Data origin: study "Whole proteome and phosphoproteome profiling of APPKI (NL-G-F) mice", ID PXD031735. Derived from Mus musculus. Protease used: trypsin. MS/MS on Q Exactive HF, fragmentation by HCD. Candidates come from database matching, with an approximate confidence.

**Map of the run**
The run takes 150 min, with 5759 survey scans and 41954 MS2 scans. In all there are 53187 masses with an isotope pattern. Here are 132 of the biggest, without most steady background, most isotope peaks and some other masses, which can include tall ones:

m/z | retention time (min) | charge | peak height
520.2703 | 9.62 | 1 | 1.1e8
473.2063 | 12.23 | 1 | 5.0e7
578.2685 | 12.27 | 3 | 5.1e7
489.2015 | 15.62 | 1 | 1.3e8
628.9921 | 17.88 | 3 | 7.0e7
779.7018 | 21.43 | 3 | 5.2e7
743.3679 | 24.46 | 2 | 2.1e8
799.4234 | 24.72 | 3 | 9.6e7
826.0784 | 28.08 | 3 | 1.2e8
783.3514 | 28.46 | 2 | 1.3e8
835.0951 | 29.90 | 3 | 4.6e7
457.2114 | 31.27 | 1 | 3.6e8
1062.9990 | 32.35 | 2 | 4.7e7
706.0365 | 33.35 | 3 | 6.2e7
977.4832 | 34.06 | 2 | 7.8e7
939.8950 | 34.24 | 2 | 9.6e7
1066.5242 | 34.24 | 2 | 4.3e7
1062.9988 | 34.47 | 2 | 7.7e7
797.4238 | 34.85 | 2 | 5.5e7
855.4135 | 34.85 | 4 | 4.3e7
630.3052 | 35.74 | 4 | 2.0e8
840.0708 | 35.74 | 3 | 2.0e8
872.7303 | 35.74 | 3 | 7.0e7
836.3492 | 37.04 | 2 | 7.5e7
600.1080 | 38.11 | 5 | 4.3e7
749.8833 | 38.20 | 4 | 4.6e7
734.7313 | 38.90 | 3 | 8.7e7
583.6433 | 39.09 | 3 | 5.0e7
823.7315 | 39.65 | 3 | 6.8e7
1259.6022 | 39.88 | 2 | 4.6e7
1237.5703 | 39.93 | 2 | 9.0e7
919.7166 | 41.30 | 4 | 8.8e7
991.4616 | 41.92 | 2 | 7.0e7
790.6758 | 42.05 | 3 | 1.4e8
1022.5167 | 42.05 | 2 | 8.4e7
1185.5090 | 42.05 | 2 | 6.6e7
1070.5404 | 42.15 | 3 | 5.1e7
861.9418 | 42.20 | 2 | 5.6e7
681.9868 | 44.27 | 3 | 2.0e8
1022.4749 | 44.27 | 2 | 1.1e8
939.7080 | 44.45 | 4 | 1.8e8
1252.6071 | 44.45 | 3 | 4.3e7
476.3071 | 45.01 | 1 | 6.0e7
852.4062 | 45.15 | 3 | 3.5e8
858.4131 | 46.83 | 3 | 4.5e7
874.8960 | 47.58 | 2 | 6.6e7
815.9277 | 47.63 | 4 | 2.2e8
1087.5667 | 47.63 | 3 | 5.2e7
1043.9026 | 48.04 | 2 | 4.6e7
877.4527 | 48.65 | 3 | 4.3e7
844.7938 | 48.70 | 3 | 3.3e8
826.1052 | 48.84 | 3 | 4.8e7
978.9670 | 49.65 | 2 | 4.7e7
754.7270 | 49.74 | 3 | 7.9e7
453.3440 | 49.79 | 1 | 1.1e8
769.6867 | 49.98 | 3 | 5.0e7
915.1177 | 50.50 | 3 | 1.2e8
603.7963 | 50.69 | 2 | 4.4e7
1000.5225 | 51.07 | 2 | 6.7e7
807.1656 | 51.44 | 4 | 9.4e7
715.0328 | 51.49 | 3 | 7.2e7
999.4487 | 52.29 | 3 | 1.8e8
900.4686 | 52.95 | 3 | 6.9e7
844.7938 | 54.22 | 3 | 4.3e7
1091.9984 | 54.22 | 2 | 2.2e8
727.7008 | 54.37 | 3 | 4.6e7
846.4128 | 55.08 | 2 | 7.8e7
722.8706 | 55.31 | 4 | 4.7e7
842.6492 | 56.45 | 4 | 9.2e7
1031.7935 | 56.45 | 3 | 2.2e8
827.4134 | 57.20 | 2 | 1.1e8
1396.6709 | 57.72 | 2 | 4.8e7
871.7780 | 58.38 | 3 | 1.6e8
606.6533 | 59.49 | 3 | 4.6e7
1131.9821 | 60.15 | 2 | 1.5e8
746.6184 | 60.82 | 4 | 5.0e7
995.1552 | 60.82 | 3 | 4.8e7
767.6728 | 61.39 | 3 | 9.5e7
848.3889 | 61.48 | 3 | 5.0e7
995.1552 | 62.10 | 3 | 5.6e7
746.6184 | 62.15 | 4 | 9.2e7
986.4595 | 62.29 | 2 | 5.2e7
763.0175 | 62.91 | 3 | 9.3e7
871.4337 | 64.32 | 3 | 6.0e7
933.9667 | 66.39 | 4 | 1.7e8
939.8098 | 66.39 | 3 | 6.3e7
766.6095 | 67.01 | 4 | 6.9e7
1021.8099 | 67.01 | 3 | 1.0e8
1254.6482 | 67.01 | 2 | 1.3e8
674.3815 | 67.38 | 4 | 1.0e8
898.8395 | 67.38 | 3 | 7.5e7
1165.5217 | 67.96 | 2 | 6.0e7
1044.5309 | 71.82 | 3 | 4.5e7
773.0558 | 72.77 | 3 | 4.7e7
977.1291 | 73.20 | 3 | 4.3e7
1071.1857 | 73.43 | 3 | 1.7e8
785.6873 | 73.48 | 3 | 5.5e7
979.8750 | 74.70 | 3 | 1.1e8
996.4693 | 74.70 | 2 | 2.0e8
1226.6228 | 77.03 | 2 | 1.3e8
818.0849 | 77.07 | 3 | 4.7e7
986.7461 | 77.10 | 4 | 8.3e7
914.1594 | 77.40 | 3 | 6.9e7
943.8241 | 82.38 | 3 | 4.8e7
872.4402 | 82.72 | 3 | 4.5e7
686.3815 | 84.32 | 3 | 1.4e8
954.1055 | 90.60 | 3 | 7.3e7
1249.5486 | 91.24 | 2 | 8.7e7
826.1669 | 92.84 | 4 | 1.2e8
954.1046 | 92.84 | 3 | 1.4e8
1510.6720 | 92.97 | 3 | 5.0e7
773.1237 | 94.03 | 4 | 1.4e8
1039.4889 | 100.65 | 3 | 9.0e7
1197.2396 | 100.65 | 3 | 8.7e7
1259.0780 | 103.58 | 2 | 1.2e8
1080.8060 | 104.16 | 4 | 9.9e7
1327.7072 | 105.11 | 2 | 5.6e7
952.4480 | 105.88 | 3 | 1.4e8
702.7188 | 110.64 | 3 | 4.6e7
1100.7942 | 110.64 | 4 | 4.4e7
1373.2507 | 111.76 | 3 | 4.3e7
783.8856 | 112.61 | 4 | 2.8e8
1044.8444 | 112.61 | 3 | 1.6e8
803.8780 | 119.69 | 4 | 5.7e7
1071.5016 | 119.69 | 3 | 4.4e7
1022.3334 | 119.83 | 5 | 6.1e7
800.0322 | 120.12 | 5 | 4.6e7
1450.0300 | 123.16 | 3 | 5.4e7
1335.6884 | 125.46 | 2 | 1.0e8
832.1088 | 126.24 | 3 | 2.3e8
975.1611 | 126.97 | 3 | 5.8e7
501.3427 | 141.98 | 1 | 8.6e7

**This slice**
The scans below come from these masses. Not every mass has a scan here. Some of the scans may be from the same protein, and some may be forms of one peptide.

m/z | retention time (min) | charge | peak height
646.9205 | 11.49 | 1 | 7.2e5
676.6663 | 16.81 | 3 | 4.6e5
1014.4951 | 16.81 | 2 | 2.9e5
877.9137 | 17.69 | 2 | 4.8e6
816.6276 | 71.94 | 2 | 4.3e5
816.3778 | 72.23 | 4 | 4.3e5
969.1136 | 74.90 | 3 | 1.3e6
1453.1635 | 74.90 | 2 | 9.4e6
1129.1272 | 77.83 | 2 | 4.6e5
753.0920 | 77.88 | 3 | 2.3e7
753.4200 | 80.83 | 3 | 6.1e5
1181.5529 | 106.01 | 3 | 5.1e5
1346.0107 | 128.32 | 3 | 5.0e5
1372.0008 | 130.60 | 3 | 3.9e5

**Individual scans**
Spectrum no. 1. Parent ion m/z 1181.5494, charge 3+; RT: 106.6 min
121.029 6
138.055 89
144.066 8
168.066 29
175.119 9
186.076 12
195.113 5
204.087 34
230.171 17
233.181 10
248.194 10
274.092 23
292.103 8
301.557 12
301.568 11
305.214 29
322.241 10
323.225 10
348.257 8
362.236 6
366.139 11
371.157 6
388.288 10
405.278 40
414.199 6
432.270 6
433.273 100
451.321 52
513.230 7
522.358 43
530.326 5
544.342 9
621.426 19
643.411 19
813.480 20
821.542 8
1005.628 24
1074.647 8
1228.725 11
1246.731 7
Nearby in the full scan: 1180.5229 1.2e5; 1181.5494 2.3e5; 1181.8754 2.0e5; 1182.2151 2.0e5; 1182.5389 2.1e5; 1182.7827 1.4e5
Labelled peaks: 451.321 y1 +K[+304.2071]; 522.358 y2 +A; 621.426 y3 +V; 821.542 y5 +SI; 1005.628 y7 +PS; 433.273 b1 +[+304.2071]-Q; 530.326 b2 +P; 643.411 b3 +L; 1074.647 y8-H3PO4; 1228.725 y10-H3PO4; 813.480 b5-H3PO4; 405.278 a1; 305.214 cleaved tag
Proposed sequence: [+304.2071]-QPLTS[+79.9663]PGS[+79.9663]VSS[+79.9663]SRDSSVPGS[+79.9663]PSSIVAK[+304.2071]
Est. probability: 10%
Not ruled out: [+304.2071]-QPLTS[+79.9663]PGS[+79.9663]VS[+79.9663]SSRDSSVPGS[+79.9663]PSSIVAK[+304.2071] [10%]; [+304.2071]-QPLTS[+79.9663]PGSVS[+79.9663]S[+79.9663]SRDSSVPGS[+79.9663]PSSIVAK[+304.2071] [10%]; [+304.2071]-QPLTS[+79.9663]PGS[+79.9663]VSS[+79.9663]SRDSS[+79.9663]VPGSPSSIVAK[+304.2071] [5%]
Protein: Dematin (Dmtn, Q9WV69), if the peptide is right

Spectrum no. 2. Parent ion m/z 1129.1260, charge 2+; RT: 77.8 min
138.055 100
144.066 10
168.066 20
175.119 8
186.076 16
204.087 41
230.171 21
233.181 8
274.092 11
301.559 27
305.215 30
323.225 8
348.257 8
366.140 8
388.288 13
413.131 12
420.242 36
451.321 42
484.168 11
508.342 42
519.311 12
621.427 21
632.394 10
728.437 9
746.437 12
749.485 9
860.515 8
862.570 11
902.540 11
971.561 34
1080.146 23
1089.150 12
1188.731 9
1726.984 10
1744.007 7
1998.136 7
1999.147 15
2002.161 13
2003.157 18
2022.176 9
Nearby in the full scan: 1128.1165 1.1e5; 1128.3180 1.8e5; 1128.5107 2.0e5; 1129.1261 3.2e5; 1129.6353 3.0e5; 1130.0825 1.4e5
Labelled peaks: 451.321 y1 +K[+304.2071]; 508.342 y2 +G; 621.427 y3 +L; 749.485 y4 +Q; 862.570 y5 +L; 1188.731 y8 +PTQ; 420.242 b1 +[+304.2071]-D; 519.311 b2 +V; 632.394 b3 +I; 746.437 b4 +N; 902.540 b5 +R; 971.561 b6-H3PO4; 1080.146 p-H3PO4++; 305.215 cleaved tag
Proposed sequence: [+304.2071]-DVINRS[+79.9663]PTQLQLGK[+304.2071]
Est. probability: 90%
Protein: Rho GTPase-activating protein 32 (Arhgap32, Q811P8)

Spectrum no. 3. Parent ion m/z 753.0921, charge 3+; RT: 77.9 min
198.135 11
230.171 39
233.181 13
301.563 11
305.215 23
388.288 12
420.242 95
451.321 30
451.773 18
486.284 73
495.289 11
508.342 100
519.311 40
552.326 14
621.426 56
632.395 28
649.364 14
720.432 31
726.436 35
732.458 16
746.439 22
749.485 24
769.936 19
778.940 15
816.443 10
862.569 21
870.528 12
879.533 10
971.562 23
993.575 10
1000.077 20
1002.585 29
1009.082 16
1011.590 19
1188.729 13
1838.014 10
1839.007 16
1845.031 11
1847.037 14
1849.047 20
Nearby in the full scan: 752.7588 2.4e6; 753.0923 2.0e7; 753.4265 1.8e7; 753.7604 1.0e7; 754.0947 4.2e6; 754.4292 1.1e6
Same neutral mass as scan 2, in a different charge state and at about the same time. Shared peaks include scan 2's b3, b4, y1, y2, y3, y4, y5 and y8.
Labelled peaks: 451.321 y1 +K[+304.2071]; 508.342 y2 +G; 621.426 y3 +L; 749.485 y4 +Q; 862.569 y5 +L; 1188.729 y8 +PTQ; 1838.014 y13; 420.242 b1 +[+304.2071]-D; 519.311 b2 +V; 632.395 b3 +I; 746.439 b4 +N; 451.773 b5++ +R; 732.458 y4-NH3; 870.528 y13-H3PO4++; 971.562 b6-H3PO4; 486.284 b6-H3PO4++; 649.364 b9-H3PO4++; 769.936 b11-H3PO4++; 720.432 p-H3PO4+++; 305.215 cleaved tag; 1839.007 y13 iso1
Proposed sequence: [+304.2071]-DVINRS[+79.9663]PTQLQLGK[+304.2071]
Est. probability: 98%
Protein: Rho GTPase-activating protein 32 (Arhgap32, Q811P8)

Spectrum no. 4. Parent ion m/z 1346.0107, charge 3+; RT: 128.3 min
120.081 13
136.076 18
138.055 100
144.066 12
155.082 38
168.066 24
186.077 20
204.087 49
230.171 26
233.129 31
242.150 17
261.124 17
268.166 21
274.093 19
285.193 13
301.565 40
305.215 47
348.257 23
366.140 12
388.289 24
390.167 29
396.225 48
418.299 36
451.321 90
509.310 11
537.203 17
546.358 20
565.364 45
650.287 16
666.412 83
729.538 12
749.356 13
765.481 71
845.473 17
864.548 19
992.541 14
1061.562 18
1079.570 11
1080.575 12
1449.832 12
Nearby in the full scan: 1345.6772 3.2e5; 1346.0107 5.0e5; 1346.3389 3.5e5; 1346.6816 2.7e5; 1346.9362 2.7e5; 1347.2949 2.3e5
Labelled peaks: 451.321 y1 +K[+304.2071]; 565.364 y2 +N; 666.412 y3 +T; 765.481 y4 +V; 864.548 y5 +V; 418.299 b1 +[+304.2071]-L; 546.358 b2 +Q; 1449.832 y10-CH4SO; 845.473 b5-H3PO4; 992.541 b6-H3PO4; 1079.570 b7-H3PO4; 268.166 internal PGL; 390.167 internal PYE; 396.225 internal PGLQ; 509.310 internal PGLQI; 537.203 internal PYEM[+15.9949]; 650.287 internal PYEM[+15.9949]L; 749.356 internal PYEM[+15.9949]LV; 120.081 imm F; 136.076 imm Y; 305.215 cleaved tag; 1080.575 b7-H3PO4 iso1
Proposed sequence: [+304.2071]-LQST[+79.9663]EFSPSGSEAGSPGLQIYPYEM[+15.9949]LVVTNK[+304.2071] as its M+2 isotope
Est. probability: 40%
Not ruled out: [+304.2071]-LQS[+79.9663]TEFSPSGSEAGSPGLQIYPYEM[+15.9949]LVVTNK[+304.2071] as its M+2 isotope [35%]; [+304.2071]-LQSTEFS[+79.9663]PSGSEAGSPGLQIYPYEM[+15.9949]LVVTNK[+304.2071] as its M+2 isotope [10%]
Protein: a variant or close relative of Dematin (Dmtn, Q9WV69)

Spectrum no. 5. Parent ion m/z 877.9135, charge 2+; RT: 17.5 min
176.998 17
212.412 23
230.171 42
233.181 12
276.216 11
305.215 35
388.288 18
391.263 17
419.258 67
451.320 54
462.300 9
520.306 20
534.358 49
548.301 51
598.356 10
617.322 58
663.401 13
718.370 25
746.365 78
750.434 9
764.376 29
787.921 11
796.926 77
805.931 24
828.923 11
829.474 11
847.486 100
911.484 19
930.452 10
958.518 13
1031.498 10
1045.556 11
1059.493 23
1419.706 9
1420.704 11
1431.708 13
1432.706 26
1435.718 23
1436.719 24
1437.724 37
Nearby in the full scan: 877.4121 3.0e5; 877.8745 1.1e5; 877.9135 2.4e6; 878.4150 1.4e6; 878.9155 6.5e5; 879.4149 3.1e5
Labelled peaks: 451.320 y1 +K[+304.2071]; 598.356 y2 +M[+15.9949]; 911.484 y5 +PSE; 419.258 b1 +[+304.2071]-N; 548.301 b2 +E; 534.358 y2-CH4SO; 663.401 y3-CH4SO; 750.434 y4-CH4SO; 847.486 y5-CH4SO; 617.322 b3-H3PO4; 746.365 b4-H3PO4; 930.452 b6-H3PO4; 1059.493 b7-H3PO4; 391.263 a1; 520.306 a2; 828.923 p-H3PO4++; 305.215 cleaved tag
Proposed sequence: [+304.2071]-NES[+79.9663]EPSEM[+15.9949]K[+304.2071]
Est. probability: 90%
Not ruled out: [+304.2071]-NESEPS[+79.9663]EM[+15.9949]K[+304.2071] [10%]
Protein: Rho GTPase-activating protein 32 (Arhgap32, Q811P8)

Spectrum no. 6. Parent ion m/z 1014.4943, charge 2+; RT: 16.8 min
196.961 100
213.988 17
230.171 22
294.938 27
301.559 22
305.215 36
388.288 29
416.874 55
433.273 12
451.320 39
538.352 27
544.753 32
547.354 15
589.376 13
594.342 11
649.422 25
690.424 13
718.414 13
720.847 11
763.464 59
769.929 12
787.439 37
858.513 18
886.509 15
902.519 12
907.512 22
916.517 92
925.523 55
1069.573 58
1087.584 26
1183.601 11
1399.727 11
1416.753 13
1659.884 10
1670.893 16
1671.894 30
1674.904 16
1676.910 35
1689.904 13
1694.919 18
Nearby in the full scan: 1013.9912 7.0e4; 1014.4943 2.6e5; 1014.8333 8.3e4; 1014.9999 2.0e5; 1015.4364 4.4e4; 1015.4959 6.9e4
Labelled peaks: 451.320 y1 +K[+304.2071]; 538.352 y2 +S; 763.464 y4 +PQ; 433.273 b1 +[+304.2071]-Q; 589.376 b2 +R; 718.414 b3 +E; 787.439 b4-H3PO4; 886.509 b5-H3PO4; 690.424 a3; 305.215 cleaved tag
Proposed sequence: [+304.2071]-QRES[+79.9663]VGGS[+79.9663]PQSK[+304.2071]
Est. probability: 99%
Protein: Dematin (Dmtn, Q9WV69)

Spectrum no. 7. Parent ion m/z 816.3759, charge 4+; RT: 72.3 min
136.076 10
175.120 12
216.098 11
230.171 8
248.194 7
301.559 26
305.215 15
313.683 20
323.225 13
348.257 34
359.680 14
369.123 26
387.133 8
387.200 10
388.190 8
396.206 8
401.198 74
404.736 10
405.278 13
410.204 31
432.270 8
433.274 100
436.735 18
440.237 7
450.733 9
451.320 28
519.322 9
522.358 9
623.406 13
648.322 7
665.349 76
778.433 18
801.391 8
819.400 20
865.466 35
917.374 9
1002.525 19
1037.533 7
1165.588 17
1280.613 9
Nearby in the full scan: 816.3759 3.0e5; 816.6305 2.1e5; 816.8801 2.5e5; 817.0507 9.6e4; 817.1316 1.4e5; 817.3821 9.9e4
Labelled peaks: 175.120 y1 +R; 440.237 y3 +HQ; 665.349 y5 +PQ; 778.433 y6 +L; 865.466 y7 +S; 1002.525 y8 +H; 1165.588 y9 +Y; 1280.613 y10 +D; 433.274 b1 +[+304.2071]-Q; 648.322 y5-NH3; 917.374 b5-H2O; 405.278 a1; 216.098 internal SQ; 136.076 imm Y; 305.215 cleaved tag
Proposed sequence: [+304.2071]-QSS[+79.9663]M[+15.9949]TVVSQYDNLEDYHSLPQHQR
Est. probability: 30%
Not ruled out: [+304.2071]-QS[+79.9663]SM[+15.9949]TVVSQYDNLEDYHSLPQHQR [30%]; [+304.2071]-QSSM[+15.9949]T[+79.9663]VVSQYDNLEDYHSLPQHQR [10%]; [+304.2071]-QSSM[+15.9949]TVVSQY[+79.9663]DNLEDYHSLPQHQR [5%]
Protein: Rho GTPase-activating protein 32 (Arhgap32, Q811P8)

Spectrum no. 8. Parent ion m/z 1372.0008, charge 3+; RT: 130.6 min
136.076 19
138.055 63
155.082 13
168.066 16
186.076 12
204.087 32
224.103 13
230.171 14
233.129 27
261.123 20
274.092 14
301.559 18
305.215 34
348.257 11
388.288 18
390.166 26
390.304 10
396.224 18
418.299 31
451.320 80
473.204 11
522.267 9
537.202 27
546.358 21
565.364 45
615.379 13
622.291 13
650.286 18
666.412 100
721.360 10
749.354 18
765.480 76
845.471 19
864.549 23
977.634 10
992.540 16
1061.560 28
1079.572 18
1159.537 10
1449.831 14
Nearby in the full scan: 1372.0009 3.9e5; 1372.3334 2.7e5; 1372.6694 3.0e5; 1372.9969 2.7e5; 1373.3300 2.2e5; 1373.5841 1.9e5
Labelled peaks: 451.320 y1 +K[+304.2071]; 565.364 y2 +N; 666.412 y3 +T; 765.480 y4 +V; 864.549 y5 +V; 977.634 y6 +L; 418.299 b1 +[+304.2071]-L; 546.358 b2 +Q; 1449.831 y10-CH4SO; 615.379 b3-H3PO4; 845.471 b5-H3PO4; 992.540 b6-H3PO4; 1079.572 b7-H3PO4; 1159.537 b7-H2O; 390.304 a1; 155.082 internal PG; 233.129 internal YP-CO; 261.123 internal YP; 390.166 internal PYE; 396.224 internal PGLQ; 537.202 internal PYEM[+15.9949]; 650.286 internal PYEM[+15.9949]L; 749.354 internal PYEM[+15.9949]LV; 136.076 imm Y; 305.215 cleaved tag
Proposed sequence: [+304.2071]-LQS[+79.9663]TEFSPSGSEAGS[+79.9663]PGLQIYPYEM[+15.9949]LVVTNK[+304.2071]
Est. probability: 40%
Not ruled out: [+304.2071]-LQST[+79.9663]EFSPSGSEAGS[+79.9663]PGLQIYPYEM[+15.9949]LVVTNK[+304.2071] [10%]; [+304.2071]-LQS[+79.9663]TEFSPS[+79.9663]GSEAGSPGLQIYPYEM[+15.9949]LVVTNK[+304.2071] [10%]; [+304.2071]-LQS[+79.9663]TEFSPSGS[+79.9663]EAGSPGLQIYPYEM[+15.9949]LVVTNK[+304.2071] [10%]
Protein: a variant or close relative of Dematin (Dmtn, Q9WV69), if the peptide is right

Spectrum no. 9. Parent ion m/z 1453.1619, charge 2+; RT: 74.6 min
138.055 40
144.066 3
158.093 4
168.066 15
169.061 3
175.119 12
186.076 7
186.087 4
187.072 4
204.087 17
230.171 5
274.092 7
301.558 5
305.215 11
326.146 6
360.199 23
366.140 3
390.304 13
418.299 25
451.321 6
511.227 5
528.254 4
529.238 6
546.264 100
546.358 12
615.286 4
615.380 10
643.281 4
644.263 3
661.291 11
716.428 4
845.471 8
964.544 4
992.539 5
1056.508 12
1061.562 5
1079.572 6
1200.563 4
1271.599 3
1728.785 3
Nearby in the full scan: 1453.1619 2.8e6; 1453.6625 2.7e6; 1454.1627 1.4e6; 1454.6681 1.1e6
Labelled peaks: 175.119 y1 +R; 360.199 y3 +GQ; 546.264 y5 +GE; 661.291 y6 +N[+0.9840]; 1056.508 y10; 1200.563 y12 +GS; 1271.599 y13 +A; 418.299 b1 +[+304.2071]-L; 546.358 b2 +Q; 158.093 y1-NH3; 528.254 y5-H2O; 529.238 y5-NH3; 643.281 y6-H2O; 644.263 y6-NH3; 615.380 b3-H2O; 716.428 b4-H2O; 845.471 b5-H2O; 992.539 b6-H2O; 1079.572 b7-H2O; 390.304 a1; 169.061 internal GE-H2O; 186.087 internal GQ; 187.072 internal GE; 305.215 cleaved tag
Proposed sequence: [+304.2071]-LQSTEFSPS[+79.9663]GSEAGSPGLQN[+0.9840]GEGQR
Est. probability: 85%
Protein: Dematin (Dmtn, Q9WV69)

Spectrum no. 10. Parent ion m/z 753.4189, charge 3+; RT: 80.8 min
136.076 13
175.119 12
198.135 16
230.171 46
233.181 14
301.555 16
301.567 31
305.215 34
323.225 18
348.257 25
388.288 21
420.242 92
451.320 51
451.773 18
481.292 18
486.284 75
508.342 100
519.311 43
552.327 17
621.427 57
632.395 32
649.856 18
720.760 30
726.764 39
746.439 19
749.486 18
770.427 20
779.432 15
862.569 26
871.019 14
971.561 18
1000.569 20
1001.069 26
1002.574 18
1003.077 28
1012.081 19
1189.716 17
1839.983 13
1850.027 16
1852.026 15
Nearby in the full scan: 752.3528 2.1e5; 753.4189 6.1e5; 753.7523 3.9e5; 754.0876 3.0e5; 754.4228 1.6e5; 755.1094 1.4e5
Against scan 3, this peptide measures about 0.98 Da heavier. Recurring here: scan 3's b3, b4, b5++, y1, y2, y3, y4 and y5.
Labelled peaks: 451.320 y1 +K[+304.2071]; 508.342 y2 +G; 621.427 y3 +L; 749.486 y4 +Q; 862.569 y5 +L; 420.242 b1 +[+304.2071]-D; 519.311 b2 +V; 632.395 b3 +I; 746.439 b4 +N; 451.773 b5++ +R; 871.019 y13-H3PO4++; 971.561 b6-H2O; 486.284 b6-H2O++; 649.856 b9-H3PO4++; 770.427 b11-H3PO4++; 720.760 p-H3PO4+++; 305.215 cleaved tag
Proposed sequence: [+304.2071]-DVINRSPT[+79.9663]Q[+0.9840]LQLGK[+304.2071]
Est. probability: 75%
Not ruled out: [+304.2071]-DVINRS[+79.9663]PTQLQLGK[+304.2071] as its M+1 isotope [10%]
Protein: Rho GTPase-activating protein 32 (Arhgap32, Q811P8)

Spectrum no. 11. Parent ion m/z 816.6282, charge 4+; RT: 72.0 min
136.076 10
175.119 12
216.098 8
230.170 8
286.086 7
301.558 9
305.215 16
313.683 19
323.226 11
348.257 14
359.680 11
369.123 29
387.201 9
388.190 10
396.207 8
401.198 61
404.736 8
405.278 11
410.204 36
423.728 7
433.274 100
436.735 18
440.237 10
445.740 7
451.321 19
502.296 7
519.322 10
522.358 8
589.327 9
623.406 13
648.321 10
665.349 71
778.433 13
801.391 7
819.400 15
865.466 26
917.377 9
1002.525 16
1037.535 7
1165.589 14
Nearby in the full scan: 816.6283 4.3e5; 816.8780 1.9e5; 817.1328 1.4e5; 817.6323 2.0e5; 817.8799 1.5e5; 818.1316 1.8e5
Labelled peaks: 175.119 y1 +R; 440.237 y3 +HQ; 665.349 y5 +PQ; 778.433 y6 +L; 865.466 y7 +S; 1002.525 y8 +H; 1165.589 y9 +Y; 433.274 b1 +[+304.2071]-Q; 648.321 y5-NH3; 502.296 b2-H3PO4; 589.327 b3-H3PO4; 917.377 b5-H2O; 405.278 a1; 216.098 internal SQ; 136.076 imm Y; 305.215 cleaved tag
Proposed sequence: [+304.2071]-QS[+79.9663]SM[+15.9949]TVVSQYDNLEDYHSLPQHQR as its M+1 isotope
Est. probability: 55%
Not ruled out: [+304.2071]-QSS[+79.9663]M[+15.9949]TVVSQYDNLEDYHSLPQHQR as its M+1 isotope [25%]
Protein: Rho GTPase-activating protein 32 (Arhgap32, Q811P8), if the peptide is right

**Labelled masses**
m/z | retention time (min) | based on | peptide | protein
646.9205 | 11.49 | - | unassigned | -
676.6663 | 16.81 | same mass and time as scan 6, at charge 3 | [+304.2071]-QRES[+79.9663]VGGS[+79.9663]PQSK[+304.2071] | Dmtn
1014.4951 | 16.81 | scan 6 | [+304.2071]-QRES[+79.9663]VGGS[+79.9663]PQSK[+304.2071] | Dmtn
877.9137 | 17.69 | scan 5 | [+304.2071]-NES[+79.9663]EPSEM[+15.9949]K[+304.2071] (site uncertain) | Arhgap32
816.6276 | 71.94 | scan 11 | [+304.2071]-QS[+79.9663]SM[+15.9949]TVVSQYDNLEDYHSLPQHQR as its M+1 isotope (uncertain) | Arhgap32, if the peptide is right
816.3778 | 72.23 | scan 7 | [+304.2071]-QSS[+79.9663]M[+15.9949]TVVSQYDNLEDYHSLPQHQR (site uncertain) | Arhgap32
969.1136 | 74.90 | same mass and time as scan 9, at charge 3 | [+304.2071]-LQSTEFSPS[+79.9663]GSEAGSPGLQN[+0.9840]GEGQR | Dmtn
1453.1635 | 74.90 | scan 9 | [+304.2071]-LQSTEFSPS[+79.9663]GSEAGSPGLQN[+0.9840]GEGQR | Dmtn
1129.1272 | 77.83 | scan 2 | [+304.2071]-DVINRS[+79.9663]PTQLQLGK[+304.2071] | Arhgap32
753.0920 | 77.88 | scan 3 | [+304.2071]-DVINRS[+79.9663]PTQLQLGK[+304.2071] | Arhgap32
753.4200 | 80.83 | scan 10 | [+304.2071]-DVINRSPT[+79.9663]Q[+0.9840]LQLGK[+304.2071] (modification uncertain) | Arhgap32
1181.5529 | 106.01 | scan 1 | [+304.2071]-QPLTS[+79.9663]PGS[+79.9663]VSS[+79.9663]SRDSSVPGS[+79.9663]PSSIVAK[+304.2071] (only a guess) | Dmtn, if the peptide is right
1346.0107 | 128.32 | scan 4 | [+304.2071]-LQST[+79.9663]EFSPSGSEAGSPGLQIYPYEM[+15.9949]LVVTNK[+304.2071] as its M+2 isotope (site uncertain) | a variant or close relative of Dmtn
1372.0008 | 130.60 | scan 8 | [+304.2071]-LQS[+79.9663]TEFSPSGSEAGS[+79.9663]PGLQIYPYEM[+15.9949]LVVTNK[+304.2071] (only a guess) | a variant or close relative of Dmtn, if the peptide is right

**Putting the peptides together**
- Scans 2, 3, 5, 7 and 10: 3 peptides of Rho GTPase-activating protein 32 (Arhgap32, Q811P8). These scans cover residues 680-688, 947-960 and 2016-2039 of its 2089 residues. Scan 11 may belong here too.
- Scans 4, 6 and 9: 3 peptides of Dematin (Dmtn, Q9WV69) or of its close relatives. Scans 1 and 8 may belong here too.